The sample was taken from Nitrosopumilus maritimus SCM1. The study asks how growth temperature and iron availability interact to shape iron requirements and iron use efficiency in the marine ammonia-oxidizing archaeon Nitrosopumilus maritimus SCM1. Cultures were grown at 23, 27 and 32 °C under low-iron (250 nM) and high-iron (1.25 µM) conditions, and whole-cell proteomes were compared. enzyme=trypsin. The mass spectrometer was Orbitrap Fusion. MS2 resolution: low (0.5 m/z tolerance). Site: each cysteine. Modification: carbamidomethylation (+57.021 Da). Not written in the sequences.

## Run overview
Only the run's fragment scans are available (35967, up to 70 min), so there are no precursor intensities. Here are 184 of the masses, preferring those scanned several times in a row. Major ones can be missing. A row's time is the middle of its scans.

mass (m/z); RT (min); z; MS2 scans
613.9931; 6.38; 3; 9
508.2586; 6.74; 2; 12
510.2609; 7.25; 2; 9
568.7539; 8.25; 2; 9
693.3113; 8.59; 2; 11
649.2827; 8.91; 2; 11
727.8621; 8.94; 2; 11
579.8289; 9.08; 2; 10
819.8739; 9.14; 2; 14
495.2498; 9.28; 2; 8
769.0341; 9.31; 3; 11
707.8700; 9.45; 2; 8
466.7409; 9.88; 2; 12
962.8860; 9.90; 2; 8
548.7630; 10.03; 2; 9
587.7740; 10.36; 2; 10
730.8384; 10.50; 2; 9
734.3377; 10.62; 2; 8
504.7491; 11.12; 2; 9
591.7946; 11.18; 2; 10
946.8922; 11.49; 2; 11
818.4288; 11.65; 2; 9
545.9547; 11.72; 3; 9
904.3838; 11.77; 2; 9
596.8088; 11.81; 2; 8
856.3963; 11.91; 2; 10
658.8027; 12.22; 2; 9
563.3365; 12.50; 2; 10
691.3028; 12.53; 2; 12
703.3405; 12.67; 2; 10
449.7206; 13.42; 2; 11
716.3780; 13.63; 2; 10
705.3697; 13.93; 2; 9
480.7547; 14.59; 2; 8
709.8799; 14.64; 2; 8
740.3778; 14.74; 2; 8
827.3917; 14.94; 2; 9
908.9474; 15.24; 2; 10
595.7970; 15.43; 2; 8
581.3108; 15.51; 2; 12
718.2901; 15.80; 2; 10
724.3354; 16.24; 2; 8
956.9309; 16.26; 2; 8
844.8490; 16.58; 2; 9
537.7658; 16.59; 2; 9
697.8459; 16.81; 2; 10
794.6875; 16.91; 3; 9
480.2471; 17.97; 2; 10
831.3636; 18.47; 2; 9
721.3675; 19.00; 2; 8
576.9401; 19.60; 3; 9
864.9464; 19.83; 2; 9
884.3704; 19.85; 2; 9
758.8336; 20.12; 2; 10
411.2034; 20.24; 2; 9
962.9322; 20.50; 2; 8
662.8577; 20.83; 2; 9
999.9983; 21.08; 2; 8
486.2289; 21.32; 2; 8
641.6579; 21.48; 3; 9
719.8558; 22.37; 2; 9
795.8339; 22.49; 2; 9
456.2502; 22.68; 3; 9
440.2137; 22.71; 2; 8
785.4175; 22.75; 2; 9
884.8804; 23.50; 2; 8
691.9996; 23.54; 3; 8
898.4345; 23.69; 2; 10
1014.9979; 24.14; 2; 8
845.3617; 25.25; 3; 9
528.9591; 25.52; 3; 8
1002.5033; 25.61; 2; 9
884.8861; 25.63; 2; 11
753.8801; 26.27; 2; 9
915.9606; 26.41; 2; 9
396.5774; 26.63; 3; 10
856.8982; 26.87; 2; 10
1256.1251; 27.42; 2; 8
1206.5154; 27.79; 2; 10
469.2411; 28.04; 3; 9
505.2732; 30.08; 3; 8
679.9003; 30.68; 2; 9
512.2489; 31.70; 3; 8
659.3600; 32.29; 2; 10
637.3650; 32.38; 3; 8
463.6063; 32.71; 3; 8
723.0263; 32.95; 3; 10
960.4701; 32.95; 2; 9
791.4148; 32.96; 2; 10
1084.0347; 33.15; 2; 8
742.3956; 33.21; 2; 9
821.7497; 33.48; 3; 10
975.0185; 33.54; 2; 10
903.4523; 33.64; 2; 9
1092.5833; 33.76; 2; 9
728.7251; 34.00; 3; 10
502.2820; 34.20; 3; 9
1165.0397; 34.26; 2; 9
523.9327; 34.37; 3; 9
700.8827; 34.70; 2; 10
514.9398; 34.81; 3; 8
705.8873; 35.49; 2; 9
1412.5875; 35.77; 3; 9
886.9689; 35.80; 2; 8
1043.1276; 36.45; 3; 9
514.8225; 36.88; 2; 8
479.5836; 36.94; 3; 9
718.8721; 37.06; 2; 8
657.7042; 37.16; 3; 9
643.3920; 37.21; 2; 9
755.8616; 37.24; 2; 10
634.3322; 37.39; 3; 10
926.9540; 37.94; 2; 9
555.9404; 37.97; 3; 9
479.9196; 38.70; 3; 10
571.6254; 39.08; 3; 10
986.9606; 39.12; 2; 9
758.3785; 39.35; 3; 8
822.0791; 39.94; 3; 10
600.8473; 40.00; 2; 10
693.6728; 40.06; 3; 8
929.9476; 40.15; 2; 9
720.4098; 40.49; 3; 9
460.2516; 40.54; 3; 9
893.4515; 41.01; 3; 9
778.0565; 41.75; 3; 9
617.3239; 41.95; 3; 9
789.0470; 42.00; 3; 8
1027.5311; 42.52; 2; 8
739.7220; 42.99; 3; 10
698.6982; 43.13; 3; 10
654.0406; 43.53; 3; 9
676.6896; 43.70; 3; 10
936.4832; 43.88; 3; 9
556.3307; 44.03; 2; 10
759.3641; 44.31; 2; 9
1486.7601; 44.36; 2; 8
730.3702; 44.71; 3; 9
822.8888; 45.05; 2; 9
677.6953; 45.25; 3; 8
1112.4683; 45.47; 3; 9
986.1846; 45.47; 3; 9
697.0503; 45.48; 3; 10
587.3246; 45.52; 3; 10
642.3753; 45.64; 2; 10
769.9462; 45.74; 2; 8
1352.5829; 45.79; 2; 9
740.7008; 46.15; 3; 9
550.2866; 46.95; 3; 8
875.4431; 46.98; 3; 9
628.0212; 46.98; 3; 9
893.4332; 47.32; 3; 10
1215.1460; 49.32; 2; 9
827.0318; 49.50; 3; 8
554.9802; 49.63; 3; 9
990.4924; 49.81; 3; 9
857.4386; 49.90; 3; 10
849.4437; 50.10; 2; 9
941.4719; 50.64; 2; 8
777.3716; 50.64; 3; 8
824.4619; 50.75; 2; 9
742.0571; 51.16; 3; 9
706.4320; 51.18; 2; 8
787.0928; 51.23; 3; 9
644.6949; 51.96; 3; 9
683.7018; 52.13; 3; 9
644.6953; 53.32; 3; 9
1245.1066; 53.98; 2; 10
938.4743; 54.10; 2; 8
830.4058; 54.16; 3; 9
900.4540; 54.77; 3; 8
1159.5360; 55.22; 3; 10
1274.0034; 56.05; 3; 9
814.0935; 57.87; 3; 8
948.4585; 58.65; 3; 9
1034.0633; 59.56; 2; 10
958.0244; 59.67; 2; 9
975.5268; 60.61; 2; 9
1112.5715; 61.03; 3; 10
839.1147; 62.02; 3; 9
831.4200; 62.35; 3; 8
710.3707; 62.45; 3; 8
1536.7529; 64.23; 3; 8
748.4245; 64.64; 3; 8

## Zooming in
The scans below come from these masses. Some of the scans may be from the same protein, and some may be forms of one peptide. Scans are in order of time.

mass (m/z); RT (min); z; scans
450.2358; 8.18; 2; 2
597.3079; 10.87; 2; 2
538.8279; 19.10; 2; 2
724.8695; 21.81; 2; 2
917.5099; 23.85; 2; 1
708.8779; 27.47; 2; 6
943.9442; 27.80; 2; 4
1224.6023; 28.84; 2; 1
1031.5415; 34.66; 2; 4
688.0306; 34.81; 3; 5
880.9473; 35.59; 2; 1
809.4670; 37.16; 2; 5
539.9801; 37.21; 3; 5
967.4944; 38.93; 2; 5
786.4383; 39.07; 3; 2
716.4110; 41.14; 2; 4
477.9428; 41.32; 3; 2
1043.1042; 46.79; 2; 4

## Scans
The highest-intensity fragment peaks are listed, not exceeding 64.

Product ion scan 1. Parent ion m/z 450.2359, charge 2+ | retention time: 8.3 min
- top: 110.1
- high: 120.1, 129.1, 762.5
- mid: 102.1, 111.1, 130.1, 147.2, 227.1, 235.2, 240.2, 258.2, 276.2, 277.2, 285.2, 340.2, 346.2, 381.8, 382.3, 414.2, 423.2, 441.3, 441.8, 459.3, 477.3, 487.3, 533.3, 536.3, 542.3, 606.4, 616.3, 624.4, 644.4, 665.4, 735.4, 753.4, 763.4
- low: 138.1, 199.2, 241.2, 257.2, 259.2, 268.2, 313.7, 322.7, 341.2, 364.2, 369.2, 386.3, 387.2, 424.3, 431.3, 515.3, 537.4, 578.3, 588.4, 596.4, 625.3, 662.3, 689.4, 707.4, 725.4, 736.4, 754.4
Fragment annotation:
mz,ion
147.2,y1
276.2,y2
423.2,y3
536.3,y4
665.4,y5
762.5,y6
381.8,y6++
235.2,b2
364.2,b3
477.3,b4
624.4,b5
753.4,b6
129.1,y1-H2O
258.2,y2-H2O
346.2,b3-H2O
459.3,b4-H2O
606.4,b5-H2O
735.4,b6-H2O
725.4,a6
441.3,prec-H2O++
120.1,immonium F
424.3,y3 isotope
537.4,y4 isotope
625.3,b5 isotope
736.4,b6-H2O isotope
754.4,b6 isotope
763.4,y6 isotope
Interpretation: HPEIFEK
Chance of being right: 99%

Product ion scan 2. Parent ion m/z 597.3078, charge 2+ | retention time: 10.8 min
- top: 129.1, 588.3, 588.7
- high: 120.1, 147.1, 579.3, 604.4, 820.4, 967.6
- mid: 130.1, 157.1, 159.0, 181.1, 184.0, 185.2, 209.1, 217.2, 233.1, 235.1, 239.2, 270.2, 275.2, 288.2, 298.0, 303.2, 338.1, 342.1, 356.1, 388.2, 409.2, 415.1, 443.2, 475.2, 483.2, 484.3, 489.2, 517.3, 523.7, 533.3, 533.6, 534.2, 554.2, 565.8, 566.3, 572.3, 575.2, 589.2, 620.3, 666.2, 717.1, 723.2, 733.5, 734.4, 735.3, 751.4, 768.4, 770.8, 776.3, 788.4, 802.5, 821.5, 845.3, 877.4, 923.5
Fragment annotation:
mz,ion
147.1,y1
275.2,y2
388.2,y3
517.3,y4
604.4,y5
733.5,y6
820.4,y7
967.6,y8
484.3,y8++
129.1,y1-H2O
802.5,y7-H2O
209.1,b2-H2O
356.1,b3-H2O
443.2,b4-H2O
572.3,b5-H2O
588.3,prec-H2O++
120.1,immonium F
821.5,y7 isotope
Interpretation: EPFSESELKK
Chance of being right: 99%

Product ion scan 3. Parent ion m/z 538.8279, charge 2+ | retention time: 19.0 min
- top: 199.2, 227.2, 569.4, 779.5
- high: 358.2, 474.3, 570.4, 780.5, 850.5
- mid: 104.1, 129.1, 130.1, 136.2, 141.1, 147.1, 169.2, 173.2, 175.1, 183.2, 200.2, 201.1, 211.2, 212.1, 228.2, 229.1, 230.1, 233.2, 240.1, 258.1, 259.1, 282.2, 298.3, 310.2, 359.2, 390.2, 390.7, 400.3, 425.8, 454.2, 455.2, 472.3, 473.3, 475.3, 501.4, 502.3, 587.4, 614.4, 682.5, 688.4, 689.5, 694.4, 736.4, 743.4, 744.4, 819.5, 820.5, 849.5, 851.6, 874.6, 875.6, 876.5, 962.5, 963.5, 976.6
Fragment annotation:
mz,ion
147.1,y1
358.2,y3
472.3,y4
569.4,y5
682.5,y6
779.5,y7
390.2,y7++
850.5,y8
425.8,y8++
227.2,b2
298.3,b3
129.1,y1-H2O
454.2,y4-H2O
587.4,b6-H2O
199.2,a2
359.2,y3 isotope
570.4,y5 isotope
780.5,y7 isotope
851.6,y8 isotope
Interpretation: LLAPIPNPNK
Chance of being right: 99%

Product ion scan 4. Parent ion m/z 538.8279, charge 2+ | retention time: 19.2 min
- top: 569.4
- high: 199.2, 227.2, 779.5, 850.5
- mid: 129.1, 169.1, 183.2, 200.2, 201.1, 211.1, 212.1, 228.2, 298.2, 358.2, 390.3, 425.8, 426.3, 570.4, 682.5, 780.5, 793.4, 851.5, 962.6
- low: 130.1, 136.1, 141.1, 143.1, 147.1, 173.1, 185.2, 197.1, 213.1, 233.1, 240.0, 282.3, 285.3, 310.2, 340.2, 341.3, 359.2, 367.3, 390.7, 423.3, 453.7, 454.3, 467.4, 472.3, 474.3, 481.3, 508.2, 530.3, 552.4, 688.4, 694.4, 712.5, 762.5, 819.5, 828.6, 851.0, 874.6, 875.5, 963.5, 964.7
The same precursor as scan 3 and at about the same time. Recurring here: that scan's y3, y4, y5, y6, y7, y7++, y8 and y8++.
Fragment annotation:
mz,ion
147.1,y1
358.2,y3
472.3,y4
569.4,y5
682.5,y6
779.5,y7
390.3,y7++
850.5,y8
425.8,y8++
227.2,b2
298.2,b3
129.1,y1-H2O
340.2,y3-H2O
341.3,y3-NH3
454.3,y4-H2O
552.4,y5-NH3
762.5,y7-NH3
199.2,a2
367.3,a4
359.2,y3 isotope
570.4,y5 isotope
780.5,y7 isotope
Interpretation: LLAPIPNPNK
Chance of being right: 99%

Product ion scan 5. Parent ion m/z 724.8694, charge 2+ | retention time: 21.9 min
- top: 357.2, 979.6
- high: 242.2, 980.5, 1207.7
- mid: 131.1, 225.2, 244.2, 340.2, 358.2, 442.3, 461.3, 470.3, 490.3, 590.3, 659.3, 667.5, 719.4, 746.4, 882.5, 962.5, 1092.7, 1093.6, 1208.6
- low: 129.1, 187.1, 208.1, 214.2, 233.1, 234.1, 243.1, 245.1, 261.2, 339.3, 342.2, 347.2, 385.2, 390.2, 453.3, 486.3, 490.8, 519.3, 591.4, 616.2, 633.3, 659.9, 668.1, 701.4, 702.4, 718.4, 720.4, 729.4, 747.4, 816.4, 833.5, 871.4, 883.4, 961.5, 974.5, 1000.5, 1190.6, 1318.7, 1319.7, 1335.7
Fragment annotation:
mz,ion
234.1,y2
347.2,y3
461.3,y4
590.3,y5
719.4,y6
882.5,y7
979.6,y8
490.3,y8++
1092.7,y9
1207.7,y10
242.2,b2
357.2,b3
470.3,b4
129.1,y1-H2O
701.4,y6-H2O
961.5,y8-H2O
962.5,y8-NH3
1190.6,y10-NH3
1318.7,y11-NH3
225.2,b2-NH3
339.3,b3-H2O
340.2,b3-NH3
453.3,b4-NH3
214.2,a2
442.3,a4
358.2,b3 isotope
591.4,y5 isotope
720.4,y6 isotope
883.4,y7 isotope
980.5,y8 isotope
1093.6,y9 isotope
1208.6,y10 isotope
1319.7,y11-NH3 isotope
Interpretation: IQDLPYEENLSK
Chance of being right: 99%

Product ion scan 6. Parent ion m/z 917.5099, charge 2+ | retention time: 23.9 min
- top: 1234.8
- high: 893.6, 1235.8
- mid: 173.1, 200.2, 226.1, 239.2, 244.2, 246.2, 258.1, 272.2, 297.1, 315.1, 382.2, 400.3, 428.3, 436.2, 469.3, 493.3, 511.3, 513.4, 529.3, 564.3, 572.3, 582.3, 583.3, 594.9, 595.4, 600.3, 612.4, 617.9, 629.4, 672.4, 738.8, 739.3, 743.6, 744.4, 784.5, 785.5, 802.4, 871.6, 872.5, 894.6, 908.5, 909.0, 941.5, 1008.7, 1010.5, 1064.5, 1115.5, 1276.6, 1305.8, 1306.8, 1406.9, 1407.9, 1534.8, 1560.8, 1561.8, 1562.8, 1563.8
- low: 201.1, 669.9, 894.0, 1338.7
Fragment annotation:
mz,ion
272.2,y2
400.3,y3
513.4,y4
612.4,y5
893.6,y8
1008.7,y9
1234.8,y11
617.9,y11++
1305.8,y12
1406.9,y13
258.1,b2
315.1,b3
428.3,b4
529.3,b5
600.3,b6
941.5,b9
382.2,y3-H2O
595.4,y5-NH3
297.1,b3-H2O
511.3,b5-H2O
582.3,b6-H2O
572.3,a6
1010.5,a10
1534.8,a15
908.5,prec-H2O++
1235.8,y11 isotope
1306.8,y12 isotope
1407.9,y13 isotope
Interpretation: EQGLTAPEDPAIVIKPR
Chance of being right: 99%

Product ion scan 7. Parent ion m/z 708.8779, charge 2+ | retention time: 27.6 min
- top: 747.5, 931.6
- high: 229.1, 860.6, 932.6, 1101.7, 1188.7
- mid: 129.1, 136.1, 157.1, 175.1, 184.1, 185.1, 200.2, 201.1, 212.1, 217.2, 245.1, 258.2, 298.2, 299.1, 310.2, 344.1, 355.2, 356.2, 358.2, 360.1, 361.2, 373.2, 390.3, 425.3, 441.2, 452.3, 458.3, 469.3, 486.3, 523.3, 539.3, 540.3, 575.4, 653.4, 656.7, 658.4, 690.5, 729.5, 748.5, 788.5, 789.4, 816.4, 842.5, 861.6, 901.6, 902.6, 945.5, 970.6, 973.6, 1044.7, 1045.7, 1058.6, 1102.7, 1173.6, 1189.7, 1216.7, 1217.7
Fragment annotation:
mz,ion
175.1,y1
361.2,y3
575.4,y5
690.5,y6
747.5,y7
860.6,y8
931.6,y9
1044.7,y10
1101.7,y11
1188.7,y12
229.1,b2
373.2,b4
486.3,b5
842.5,b9
157.1,y1-H2O
729.5,y7-H2O
212.1,b2-NH3
298.2,b3-H2O
355.2,b4-H2O
469.3,b5-NH3
539.3,b6-H2O
540.3,b6-NH3
653.4,b7-NH3
201.1,a2
458.3,a5
748.5,y7 isotope
861.6,y8 isotope
932.6,y9 isotope
1102.7,y11 isotope
1189.7,y12 isotope
Interpretation: NNSGIAIGDTISVR
Chance of being right: 99%

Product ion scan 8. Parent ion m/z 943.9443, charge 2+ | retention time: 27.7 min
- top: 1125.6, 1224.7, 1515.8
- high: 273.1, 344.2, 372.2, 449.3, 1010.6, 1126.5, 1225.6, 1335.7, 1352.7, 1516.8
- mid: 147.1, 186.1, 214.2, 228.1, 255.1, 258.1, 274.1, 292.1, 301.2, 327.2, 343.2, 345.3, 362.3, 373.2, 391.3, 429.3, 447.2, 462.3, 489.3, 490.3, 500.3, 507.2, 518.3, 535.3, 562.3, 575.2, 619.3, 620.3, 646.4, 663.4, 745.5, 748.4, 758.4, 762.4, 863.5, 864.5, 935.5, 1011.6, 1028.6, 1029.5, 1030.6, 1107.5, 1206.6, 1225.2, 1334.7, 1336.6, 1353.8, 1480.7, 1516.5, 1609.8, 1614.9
Fragment annotation:
mz,ion
147.1,y1
362.3,y3
449.3,y4
562.3,y5
619.3,y6
748.4,y7
863.5,y8
1010.6,y9
1125.6,y10
1224.7,y11
1352.7,y12
1515.8,y13
758.4,y13++
1614.9,y14
273.1,b3
372.2,b4
535.3,b5
663.4,b6
762.4,b7
258.1,y2-NH3
1107.5,y10-H2O
1206.6,y11-H2O
1334.7,y12-H2O
1335.7,y12-NH3
255.1,b3-H2O
518.3,b5-NH3
646.4,b6-NH3
745.5,b7-NH3
507.2,a5
344.2,a4 or y3-H2O
373.2,b4 isotope
620.3,y6 isotope
864.5,y8 isotope
1011.6,y9 isotope
1126.5,y10 isotope
1336.6,y12-NH3 isotope
1353.8,y12 isotope
Interpretation: ASNVYQVDFDEGLSSQK
Chance of being right: 99%

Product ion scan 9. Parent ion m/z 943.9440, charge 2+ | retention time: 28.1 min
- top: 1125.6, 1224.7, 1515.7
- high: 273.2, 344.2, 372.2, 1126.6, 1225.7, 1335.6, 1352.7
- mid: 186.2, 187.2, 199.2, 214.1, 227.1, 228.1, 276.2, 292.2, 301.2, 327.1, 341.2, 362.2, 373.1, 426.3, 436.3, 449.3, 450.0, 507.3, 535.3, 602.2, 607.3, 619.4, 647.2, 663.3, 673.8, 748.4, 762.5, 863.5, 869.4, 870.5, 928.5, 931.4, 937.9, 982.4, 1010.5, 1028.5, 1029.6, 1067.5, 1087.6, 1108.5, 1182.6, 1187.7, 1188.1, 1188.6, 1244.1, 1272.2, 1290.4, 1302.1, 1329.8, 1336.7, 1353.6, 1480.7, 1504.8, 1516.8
Same precursor as scan 8 and at about the same time. Shared peaks include scan 8's y6, y7, y8, y9, y10, y11, y12 and y13.
Fragment annotation:
mz,ion
362.2,y3
449.3,y4
619.4,y6
748.4,y7
863.5,y8
1010.5,y9
1125.6,y10
1224.7,y11
1352.7,y12
1515.7,y13
273.2,b3
372.2,b4
535.3,b5
663.3,b6
762.5,b7
1108.5,y10-NH3
507.3,a5
344.2,a4 or y3-H2O
373.1,b4 isotope
1126.6,y10 isotope
1225.7,y11 isotope
1353.6,y12 isotope
1516.8,y13 isotope
Interpretation: ASNVYQVDFDEGLSSQK
Chance of being right: 99%

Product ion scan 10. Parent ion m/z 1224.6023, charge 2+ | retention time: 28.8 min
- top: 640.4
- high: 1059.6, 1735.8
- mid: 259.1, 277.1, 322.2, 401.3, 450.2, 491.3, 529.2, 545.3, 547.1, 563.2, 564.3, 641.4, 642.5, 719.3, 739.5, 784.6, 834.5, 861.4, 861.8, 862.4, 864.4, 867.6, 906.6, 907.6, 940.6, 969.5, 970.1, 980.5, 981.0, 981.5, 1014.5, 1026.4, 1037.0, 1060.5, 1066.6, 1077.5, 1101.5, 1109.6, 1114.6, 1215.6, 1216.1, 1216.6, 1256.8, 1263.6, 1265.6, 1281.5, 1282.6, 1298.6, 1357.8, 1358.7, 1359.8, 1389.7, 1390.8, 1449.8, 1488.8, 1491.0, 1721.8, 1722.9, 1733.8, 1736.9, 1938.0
Fragment annotation:
mz,ion
491.3,y5
719.3,y7
834.5,y8
1059.6,y10
1037.0,y21++
277.1,b2
1389.7,b14
259.1,b2-H2O
563.2,a6
1215.6,prec-H2O++
1060.5,y10 isotope
1390.8,b14 isotope
Interpretation: LYVGTGATSDSSHLPQDLDSLSGK
Chance of being right: 90%

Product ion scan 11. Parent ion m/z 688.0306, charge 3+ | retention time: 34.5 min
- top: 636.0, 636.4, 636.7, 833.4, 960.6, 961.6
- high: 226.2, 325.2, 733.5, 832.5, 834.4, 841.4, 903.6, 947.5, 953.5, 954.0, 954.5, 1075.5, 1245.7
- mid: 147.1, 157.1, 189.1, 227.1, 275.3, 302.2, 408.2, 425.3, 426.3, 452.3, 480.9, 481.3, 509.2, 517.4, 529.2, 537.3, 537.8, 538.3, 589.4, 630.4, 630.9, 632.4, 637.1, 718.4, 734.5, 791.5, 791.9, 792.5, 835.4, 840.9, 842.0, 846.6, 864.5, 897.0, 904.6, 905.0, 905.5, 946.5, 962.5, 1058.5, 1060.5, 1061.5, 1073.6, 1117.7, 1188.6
Fragment annotation:
mz,ion
147.1,y1
275.3,y2
517.4,y4
632.4,y5
733.5,y6
846.6,y7
903.6,y8
452.3,y8++
960.6,y9
480.9,y9++
1073.6,y10
537.3,y10++
1188.6,y11
791.5,y14++
841.4,y15++
905.0,y16++
953.5,y17++
636.0,y17+++
157.1,b2
481.3,b5
226.2,a3
734.5,y6 isotope
904.6,y8 isotope
961.6,y9 isotope
Interpretation: GVPQVTYEDIGGLTDEIKK
Chance of being right: 99%

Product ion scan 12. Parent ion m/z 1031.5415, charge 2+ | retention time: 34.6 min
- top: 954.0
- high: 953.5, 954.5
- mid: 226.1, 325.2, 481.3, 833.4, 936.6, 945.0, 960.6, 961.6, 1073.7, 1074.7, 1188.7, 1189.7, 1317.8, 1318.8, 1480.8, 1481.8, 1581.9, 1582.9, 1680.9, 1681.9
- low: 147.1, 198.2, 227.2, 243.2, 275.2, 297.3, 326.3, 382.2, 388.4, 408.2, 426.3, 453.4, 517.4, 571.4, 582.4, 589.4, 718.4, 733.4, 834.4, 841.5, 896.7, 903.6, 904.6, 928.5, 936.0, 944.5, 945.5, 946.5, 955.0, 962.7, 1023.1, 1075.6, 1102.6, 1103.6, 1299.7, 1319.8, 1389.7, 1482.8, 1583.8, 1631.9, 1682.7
Same neutral mass as scan 11, at another charge and at about the same time. Recurring here: that scan's y2, y4, y6, y8, y9, y10, y11 and y17++.
Fragment annotation:
mz,ion
147.1,y1
275.2,y2
388.4,y3
517.4,y4
733.4,y6
903.6,y8
960.6,y9
1073.7,y10
1188.7,y11
1317.8,y12
1480.8,y13
1581.9,y14
1680.9,y15
953.5,y17++
382.2,b4
481.3,b5
582.4,b6
1102.6,b10
1299.7,y12-H2O
944.5,y17-H2O++
226.1,a3
453.4,a5
904.6,y8 isotope
1103.6,b10 isotope
1318.8,y12 isotope
1481.8,y13 isotope
1582.9,y14 isotope
Interpretation: GVPQVTYEDIGGLTDEIKK
Chance of being right: 99%

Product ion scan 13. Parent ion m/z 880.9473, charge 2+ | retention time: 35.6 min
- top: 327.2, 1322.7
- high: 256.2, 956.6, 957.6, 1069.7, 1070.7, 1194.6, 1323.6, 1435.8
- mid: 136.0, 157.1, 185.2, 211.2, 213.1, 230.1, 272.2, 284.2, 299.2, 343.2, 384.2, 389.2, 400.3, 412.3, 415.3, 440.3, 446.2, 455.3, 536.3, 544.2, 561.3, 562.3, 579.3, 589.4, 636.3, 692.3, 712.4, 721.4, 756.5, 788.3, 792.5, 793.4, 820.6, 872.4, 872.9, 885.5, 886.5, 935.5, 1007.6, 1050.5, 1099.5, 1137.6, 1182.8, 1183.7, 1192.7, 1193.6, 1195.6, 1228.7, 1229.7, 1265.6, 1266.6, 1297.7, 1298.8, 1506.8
Fragment annotation:
mz,ion
272.2,y2
400.3,y3
756.5,y6
885.5,y7
956.6,y8
1069.7,y9
1182.8,y10
1297.7,y11
230.1,b2
579.3,b5
692.3,b6
157.1,y1-H2O
213.1,b2-NH3
299.2,b3-H2O
446.2,b4-H2O
561.3,b5-H2O
562.3,b5-NH3
788.3,b7-NH3
886.5,y7 isotope
957.6,y8 isotope
1070.7,y9 isotope
1298.8,y11 isotope
Interpretation: NDSFDILAENLEKPR
Chance of being right: 99%

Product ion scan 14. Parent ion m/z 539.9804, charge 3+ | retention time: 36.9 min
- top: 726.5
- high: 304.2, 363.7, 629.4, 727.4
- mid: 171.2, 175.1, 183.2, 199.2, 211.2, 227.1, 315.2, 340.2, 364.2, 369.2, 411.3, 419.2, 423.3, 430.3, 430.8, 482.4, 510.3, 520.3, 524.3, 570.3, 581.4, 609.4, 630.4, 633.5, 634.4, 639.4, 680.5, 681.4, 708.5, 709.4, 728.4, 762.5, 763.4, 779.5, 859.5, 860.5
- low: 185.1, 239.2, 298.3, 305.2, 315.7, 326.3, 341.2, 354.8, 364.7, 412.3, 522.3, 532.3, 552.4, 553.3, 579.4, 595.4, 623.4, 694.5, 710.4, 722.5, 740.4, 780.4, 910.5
Fragment annotation:
mz,ion
175.1,y1
304.2,y2
419.2,y3
532.3,y4
629.4,y5
315.2,y5++
726.5,y6
363.7,y6++
910.5,y8
520.3,y9++
199.2,b2
298.3,b3
369.2,b4
579.4,b6
708.5,b7
779.5,b8
722.5,b14++
411.3,y7-H2O++
171.2,a2
630.4,y5 isotope
727.4,y6 isotope
780.4,b8 isotope
Interpretation: VVVAPLEAIPPIDER
Chance of being right: 99%

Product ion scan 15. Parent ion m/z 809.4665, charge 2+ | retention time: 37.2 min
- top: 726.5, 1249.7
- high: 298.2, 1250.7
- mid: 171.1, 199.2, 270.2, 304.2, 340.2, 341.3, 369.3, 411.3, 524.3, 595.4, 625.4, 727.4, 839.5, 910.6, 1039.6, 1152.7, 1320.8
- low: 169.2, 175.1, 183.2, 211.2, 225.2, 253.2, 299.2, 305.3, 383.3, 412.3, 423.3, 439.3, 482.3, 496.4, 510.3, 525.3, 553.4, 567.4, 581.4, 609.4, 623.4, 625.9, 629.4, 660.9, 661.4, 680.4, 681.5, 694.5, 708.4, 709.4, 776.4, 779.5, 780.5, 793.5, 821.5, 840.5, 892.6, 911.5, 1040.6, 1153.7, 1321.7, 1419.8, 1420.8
Same neutral mass as scan 14, at another charge and at about the same time. Recurring here: that scan's b2, b3, b4, b8, y2, y5, y6 and y8.
Fragment annotation:
mz,ion
304.2,y2
629.4,y5
726.5,y6
839.5,y7
910.6,y8
1039.6,y9
1152.7,y10
1249.7,y11
625.4,y11++
1320.8,y12
660.9,y12++
1419.8,y13
199.2,b2
298.2,b3
369.3,b4
779.5,b8
892.6,b9
821.5,y7-H2O
411.3,y7-H2O++
171.1,a2
270.2,a3
680.4,a7
727.4,y6 isotope
780.5,b8 isotope
840.5,y7 isotope
911.5,y8 isotope
1040.6,y9 isotope
1153.7,y10 isotope
1250.7,y11 isotope
1321.7,y12 isotope
1420.8,y13 isotope
Interpretation: VVVAPLEAIPPIDER
Chance of being right: 99%

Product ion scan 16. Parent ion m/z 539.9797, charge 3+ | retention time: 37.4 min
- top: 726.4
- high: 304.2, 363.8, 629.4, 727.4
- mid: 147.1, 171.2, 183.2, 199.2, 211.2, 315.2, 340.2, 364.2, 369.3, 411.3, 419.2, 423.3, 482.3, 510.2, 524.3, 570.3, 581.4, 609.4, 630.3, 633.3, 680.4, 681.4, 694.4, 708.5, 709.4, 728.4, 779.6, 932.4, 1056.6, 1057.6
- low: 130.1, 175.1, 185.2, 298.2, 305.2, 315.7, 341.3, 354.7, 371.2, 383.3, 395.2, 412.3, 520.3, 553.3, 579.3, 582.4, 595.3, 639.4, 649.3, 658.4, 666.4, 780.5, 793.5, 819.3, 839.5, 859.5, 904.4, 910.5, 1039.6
Same neutral mass as scan 15, in a different charge state and at about the same time. Shared peaks include that scan's b4, b8, y2, y5, y6, y7, y8 and y9.
Fragment annotation:
mz,ion
175.1,y1
304.2,y2
419.2,y3
629.4,y5
315.2,y5++
726.4,y6
363.8,y6++
839.5,y7
910.5,y8
1039.6,y9
520.3,y9++
199.2,b2
298.2,b3
369.3,b4
708.5,b7
779.6,b8
411.3,y7-H2O++
171.2,a2
680.4,a7
630.3,y5 isotope
709.4,b7 isotope
727.4,y6 isotope
780.5,b8 isotope
Interpretation: VVVAPLEAIPPIDER
Chance of being right: 99%

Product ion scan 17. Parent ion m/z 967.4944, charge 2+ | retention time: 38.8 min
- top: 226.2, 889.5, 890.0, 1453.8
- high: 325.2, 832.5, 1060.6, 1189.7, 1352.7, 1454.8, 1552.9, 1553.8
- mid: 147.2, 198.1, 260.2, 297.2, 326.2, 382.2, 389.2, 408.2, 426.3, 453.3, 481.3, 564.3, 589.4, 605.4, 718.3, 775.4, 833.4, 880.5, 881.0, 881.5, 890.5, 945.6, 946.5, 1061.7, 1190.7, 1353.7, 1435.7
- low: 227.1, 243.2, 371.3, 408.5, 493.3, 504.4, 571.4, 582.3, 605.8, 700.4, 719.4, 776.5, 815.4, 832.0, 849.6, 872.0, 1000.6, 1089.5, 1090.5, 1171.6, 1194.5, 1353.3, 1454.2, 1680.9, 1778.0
Compared with scan 12, the neutral mass is about 128.09 Da lighter. Shared peaks include that scan's b4, b5, b6 and y1. Moved by the same mass: scan 12's y3 to 260.2 (y2 here), y4 to 389.2 (y3 here), y6 to 605.4 (y5 here), y8 to 775.4 (y7 here), y9 to 832.5 (y8 here).
Fragment annotation:
mz,ion
147.2,y1
260.2,y2
389.2,y3
504.4,y4
605.4,y5
718.3,y6
775.4,y7
832.5,y8
945.6,y9
1060.6,y10
1189.7,y11
1352.7,y12
1453.8,y13
1552.9,y14
1680.9,y15
1778.0,y16
889.5,y16++
382.2,b4
481.3,b5
582.3,b6
243.2,y2-NH3
371.3,y3-H2O
700.4,y6-H2O
815.4,y8-NH3
1171.6,y11-H2O
1435.7,y13-H2O
832.0,y15-H2O++
880.5,y16-H2O++
564.3,b6-H2O
226.2,a3
453.3,a5
719.4,y6 isotope
776.5,y7 isotope
833.4,y8 isotope
946.5,y9 isotope
1061.7,y10 isotope
1190.7,y11 isotope
1553.8,y14 isotope
Interpretation: GVPQVTYEDIGGLTDEIK
Chance of being right: 99%

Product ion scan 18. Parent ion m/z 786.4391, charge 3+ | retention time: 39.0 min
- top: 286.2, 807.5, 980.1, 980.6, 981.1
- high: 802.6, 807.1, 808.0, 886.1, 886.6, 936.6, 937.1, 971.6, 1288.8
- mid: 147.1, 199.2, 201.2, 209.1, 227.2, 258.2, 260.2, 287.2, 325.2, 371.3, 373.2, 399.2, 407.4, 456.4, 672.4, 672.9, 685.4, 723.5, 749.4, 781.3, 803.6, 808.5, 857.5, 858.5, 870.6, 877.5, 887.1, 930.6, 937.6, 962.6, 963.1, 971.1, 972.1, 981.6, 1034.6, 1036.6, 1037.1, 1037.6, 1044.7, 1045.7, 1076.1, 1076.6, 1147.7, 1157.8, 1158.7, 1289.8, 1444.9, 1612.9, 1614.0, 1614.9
Fragment annotation:
mz,ion
147.1,y1
260.2,y2
407.4,y3
802.6,y7
930.6,y8
1044.7,y9
1157.8,y10
1288.8,y11
1444.9,y13
1612.9,y15
807.1,y15++
857.5,y16++
886.1,y17++
936.6,y18++
980.1,y19++
1036.6,y20++
286.2,b3
399.2,b4
258.2,a3
371.3,a4
803.6,y7 isotope
1045.7,y9 isotope
1158.7,y10 isotope
1289.8,y11 isotope
1614.0,y15 isotope
Interpretation: GDIISTGTPAGVMLNKPNAIFLK
Chance of being right: 99%

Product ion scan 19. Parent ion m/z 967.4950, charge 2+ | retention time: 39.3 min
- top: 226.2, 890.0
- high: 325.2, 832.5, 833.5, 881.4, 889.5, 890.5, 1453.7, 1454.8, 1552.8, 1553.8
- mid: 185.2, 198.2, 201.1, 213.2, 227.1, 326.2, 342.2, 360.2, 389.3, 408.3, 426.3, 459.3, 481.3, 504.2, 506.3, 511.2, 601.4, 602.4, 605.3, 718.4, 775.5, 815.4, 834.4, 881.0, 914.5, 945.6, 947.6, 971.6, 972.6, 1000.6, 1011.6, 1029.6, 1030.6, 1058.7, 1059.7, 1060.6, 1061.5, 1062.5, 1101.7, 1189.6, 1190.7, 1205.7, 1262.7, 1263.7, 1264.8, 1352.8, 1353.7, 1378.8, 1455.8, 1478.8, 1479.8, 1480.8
Same precursor as scan 17. Shared peaks include that scan's y8, y9, y10, y11, y12, y13, y14 and y16++.
Fragment annotation:
mz,ion
389.3,y3
504.2,y4
605.3,y5
718.4,y6
775.5,y7
832.5,y8
945.6,y9
1060.6,y10
1189.6,y11
1352.8,y12
1453.7,y13
1552.8,y14
889.5,y16++
481.3,b5
815.4,y8-NH3
971.6,b9-H2O
226.2,a3
833.5,y8 isotope
1353.7,y12 isotope
1553.8,y14 isotope
Interpretation: GVPQVTYEDIGGLTDEIK
Chance of being right: 99%

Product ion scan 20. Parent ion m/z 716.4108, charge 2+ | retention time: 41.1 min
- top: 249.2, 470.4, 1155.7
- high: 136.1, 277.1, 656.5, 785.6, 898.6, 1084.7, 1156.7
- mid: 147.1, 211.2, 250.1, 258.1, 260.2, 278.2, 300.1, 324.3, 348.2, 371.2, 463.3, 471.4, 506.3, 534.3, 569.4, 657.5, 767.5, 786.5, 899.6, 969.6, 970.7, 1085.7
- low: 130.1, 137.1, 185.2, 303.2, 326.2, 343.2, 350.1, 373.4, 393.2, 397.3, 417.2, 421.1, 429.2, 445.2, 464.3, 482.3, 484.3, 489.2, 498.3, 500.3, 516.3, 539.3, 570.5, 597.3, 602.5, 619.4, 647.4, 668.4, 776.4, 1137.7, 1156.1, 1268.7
Fragment annotation:
mz,ion
147.1,y1
260.2,y2
373.4,y3
470.4,y4
569.4,y5
656.5,y6
785.6,y7
393.2,y7++
898.6,y8
969.6,y9
1084.7,y10
1155.7,y11
277.1,b2
348.2,b3
463.3,b4
534.3,b5
647.4,b6
776.4,b7
130.1,y1-NH3
767.5,y7-H2O
1137.7,y11-H2O
445.2,b4-H2O
516.3,b5-H2O
249.2,a2
506.3,a5
619.4,a6
464.3,b4 isotope
471.4,y4 isotope
570.5,y5 isotope
657.5,y6 isotope
786.5,y7 isotope
899.6,y8 isotope
970.7,y9 isotope
1085.7,y10 isotope
Interpretation: YLADALESVPLIK
Chance of being right: 99%

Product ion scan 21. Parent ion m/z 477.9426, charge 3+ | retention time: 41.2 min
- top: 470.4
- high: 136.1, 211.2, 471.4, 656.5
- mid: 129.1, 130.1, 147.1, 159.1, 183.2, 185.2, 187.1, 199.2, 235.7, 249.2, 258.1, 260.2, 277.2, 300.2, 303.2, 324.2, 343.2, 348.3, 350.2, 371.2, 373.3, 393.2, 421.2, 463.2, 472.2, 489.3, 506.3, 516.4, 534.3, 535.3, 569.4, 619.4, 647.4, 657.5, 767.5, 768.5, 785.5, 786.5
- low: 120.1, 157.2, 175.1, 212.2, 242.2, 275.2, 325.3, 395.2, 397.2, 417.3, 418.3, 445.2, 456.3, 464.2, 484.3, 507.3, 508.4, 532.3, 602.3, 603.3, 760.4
Same neutral mass as scan 20, in a different charge state and at about the same time. The peaks in common include scan 20's y1, y2, y3, y4, y5, y6, y7 and y7++.
Fragment annotation:
mz,ion
147.1,y1
260.2,y2
373.3,y3
187.1,y3++
470.4,y4
235.7,y4++
569.4,y5
656.5,y6
785.5,y7
393.2,y7++
277.2,b2
348.3,b3
463.2,b4
647.4,b6
324.2,b6++
129.1,y1-H2O
242.2,y2-H2O
767.5,y7-H2O
445.2,b4-H2O
516.4,b5-H2O
249.2,a2
506.3,a5
136.1,immonium Y
464.2,b4 isotope
471.4,y4 isotope
657.5,y6 isotope
786.5,y7 isotope
Interpretation: YLADALESVPLIK
Chance of being right: 99%

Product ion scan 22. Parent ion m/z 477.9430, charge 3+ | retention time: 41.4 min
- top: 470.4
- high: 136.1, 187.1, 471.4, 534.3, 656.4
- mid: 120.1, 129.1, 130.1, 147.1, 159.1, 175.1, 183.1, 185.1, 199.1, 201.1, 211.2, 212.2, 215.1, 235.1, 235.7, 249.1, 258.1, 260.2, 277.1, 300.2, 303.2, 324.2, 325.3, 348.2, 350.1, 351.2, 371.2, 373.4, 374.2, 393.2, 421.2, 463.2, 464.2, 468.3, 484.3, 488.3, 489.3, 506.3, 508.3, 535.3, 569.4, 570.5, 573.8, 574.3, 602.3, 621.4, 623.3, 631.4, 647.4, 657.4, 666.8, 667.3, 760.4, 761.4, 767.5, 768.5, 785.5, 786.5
The same neutral mass as scan 20, in a different charge state and at about the same time. The peaks in common include that scan's y1, y2, y3, y4, y5, y6, y7 and y7++.
Fragment annotation:
mz,ion
147.1,y1
260.2,y2
373.4,y3
187.1,y3++
470.4,y4
235.7,y4++
569.4,y5
656.4,y6
785.5,y7
393.2,y7++
277.1,b2
348.2,b3
463.2,b4
534.3,b5
647.4,b6
324.2,b6++
129.1,y1-H2O
130.1,y1-NH3
249.1,a2
506.3,a5
136.1,immonium Y
471.4,y4 isotope
535.3,b5 isotope
657.4,y6 isotope
786.5,y7 isotope
Interpretation: YLADALESVPLIK
Chance of being right: 99%

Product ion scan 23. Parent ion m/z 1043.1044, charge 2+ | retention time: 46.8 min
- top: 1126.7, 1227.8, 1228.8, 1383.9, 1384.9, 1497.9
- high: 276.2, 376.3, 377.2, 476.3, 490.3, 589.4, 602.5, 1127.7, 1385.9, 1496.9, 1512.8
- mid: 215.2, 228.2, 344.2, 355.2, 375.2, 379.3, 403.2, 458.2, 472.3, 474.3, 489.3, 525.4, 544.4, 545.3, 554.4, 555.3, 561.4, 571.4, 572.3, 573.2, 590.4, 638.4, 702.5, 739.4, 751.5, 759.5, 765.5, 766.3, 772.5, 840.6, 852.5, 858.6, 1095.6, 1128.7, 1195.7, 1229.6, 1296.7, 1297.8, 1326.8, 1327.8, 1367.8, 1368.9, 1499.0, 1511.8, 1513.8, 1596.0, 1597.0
Fragment annotation:
mz,ion
376.3,y3
489.3,y4
602.5,y5
772.5,y7
1126.7,y11
1227.8,y12
1326.8,y13
1383.9,y14
1496.9,y15
1596.0,y16
215.2,b2
490.3,b4
589.4,b5
702.5,b6
759.5,b7
858.6,b8
1597.0,b16
344.2,b3-H2O
571.4,b5-H2O
840.6,b8-H2O
1296.7,b13-NH3
1367.8,b14-NH3
561.4,a5
472.3,b4-H2O or y4-NH3
590.4,b5 isotope
1228.8,y12 isotope
1297.8,b13-NH3 isotope
1327.8,y13 isotope
1368.9,b14-NH3 isotope
1497.9,y15 isotope
Interpretation: LTFQVIGVTPAADAVLITQK
Chance of being right: 99%

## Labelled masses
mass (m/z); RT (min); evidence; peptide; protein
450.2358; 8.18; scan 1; HPEIFEK; AAA family ATPase, CDC48 subfamily (A9A140)
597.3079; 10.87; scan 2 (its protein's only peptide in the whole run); EPFSESELKK; Arsenate reductase and related (A9A4C9) (rests on one peptide)
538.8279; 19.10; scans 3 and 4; LLAPIPNPNK; 5-carboxymethyl-2-hydroxymuconate Delta-isomerase (A9A422)
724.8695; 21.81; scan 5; IQDLPYEENLSK; 5-carboxymethyl-2-hydroxymuconate Delta-isomerase (A9A422)
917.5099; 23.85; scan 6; EQGLTAPEDPAIVIKPR; 5-carboxymethyl-2-hydroxymuconate Delta-isomerase (A9A422)
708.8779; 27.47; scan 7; NNSGIAIGDTISVR; AAA family ATPase, CDC48 subfamily (A9A140)
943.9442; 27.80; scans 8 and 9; ASNVYQVDFDEGLSSQK; Glucose sorbosone dehydrogenase (A9A5X9)
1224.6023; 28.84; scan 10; LYVGTGATSDSSHLPQDLDSLSGK; Glucose sorbosone dehydrogenase (A9A5X9)
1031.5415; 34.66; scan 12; GVPQVTYEDIGGLTDEIKK; AAA family ATPase, CDC48 subfamily (A9A140)
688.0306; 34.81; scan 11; GVPQVTYEDIGGLTDEIKK; AAA family ATPase, CDC48 subfamily (A9A140)
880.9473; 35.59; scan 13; NDSFDILAENLEKPR; Glucose sorbosone dehydrogenase (A9A5X9)
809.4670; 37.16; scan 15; VVVAPLEAIPPIDER; AAA family ATPase, CDC48 subfamily (A9A140)
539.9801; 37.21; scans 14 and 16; VVVAPLEAIPPIDER; AAA family ATPase, CDC48 subfamily (A9A140)
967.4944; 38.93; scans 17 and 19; GVPQVTYEDIGGLTDEIK; AAA family ATPase, CDC48 subfamily (A9A140)
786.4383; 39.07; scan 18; GDIISTGTPAGVMLNKPNAIFLK; 5-carboxymethyl-2-hydroxymuconate Delta-isomerase (A9A422)
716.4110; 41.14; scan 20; YLADALESVPLIK; AAA family ATPase, CDC48 subfamily (A9A140)
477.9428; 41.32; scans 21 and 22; YLADALESVPLIK; AAA family ATPase, CDC48 subfamily (A9A140)
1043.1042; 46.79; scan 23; LTFQVIGVTPAADAVLITQK; AAA family ATPase, CDC48 subfamily (A9A140)

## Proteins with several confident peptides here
- Scans 1, 7, 11, 12, 14, 15, 16, 17, 19, 20, 21, 22 and 23: 7 peptides of AAA family ATPase, CDC48 subfamily (Nmar_0101, A9A140). These scans cover residues 74-87, 97-124, 137-156, 170-188 and 199-205 of its 722 residues.
- Scans 3, 4, 5, 6 and 18: 4 peptides of 5-carboxymethyl-2-hydroxymuconate Delta-isomerase (Nmar_0310, A9A422). These scans cover residues 56-67, 70-79, 93-109 and 242-264 of its 289 residues.
- Scans 8, 9, 10 and 13: 3 peptides of Glucose sorbosone dehydrogenase (Nmar_1561, A9A5X9). These scans cover residues 39-53, 167-190 and 302-318 of its 363 residues.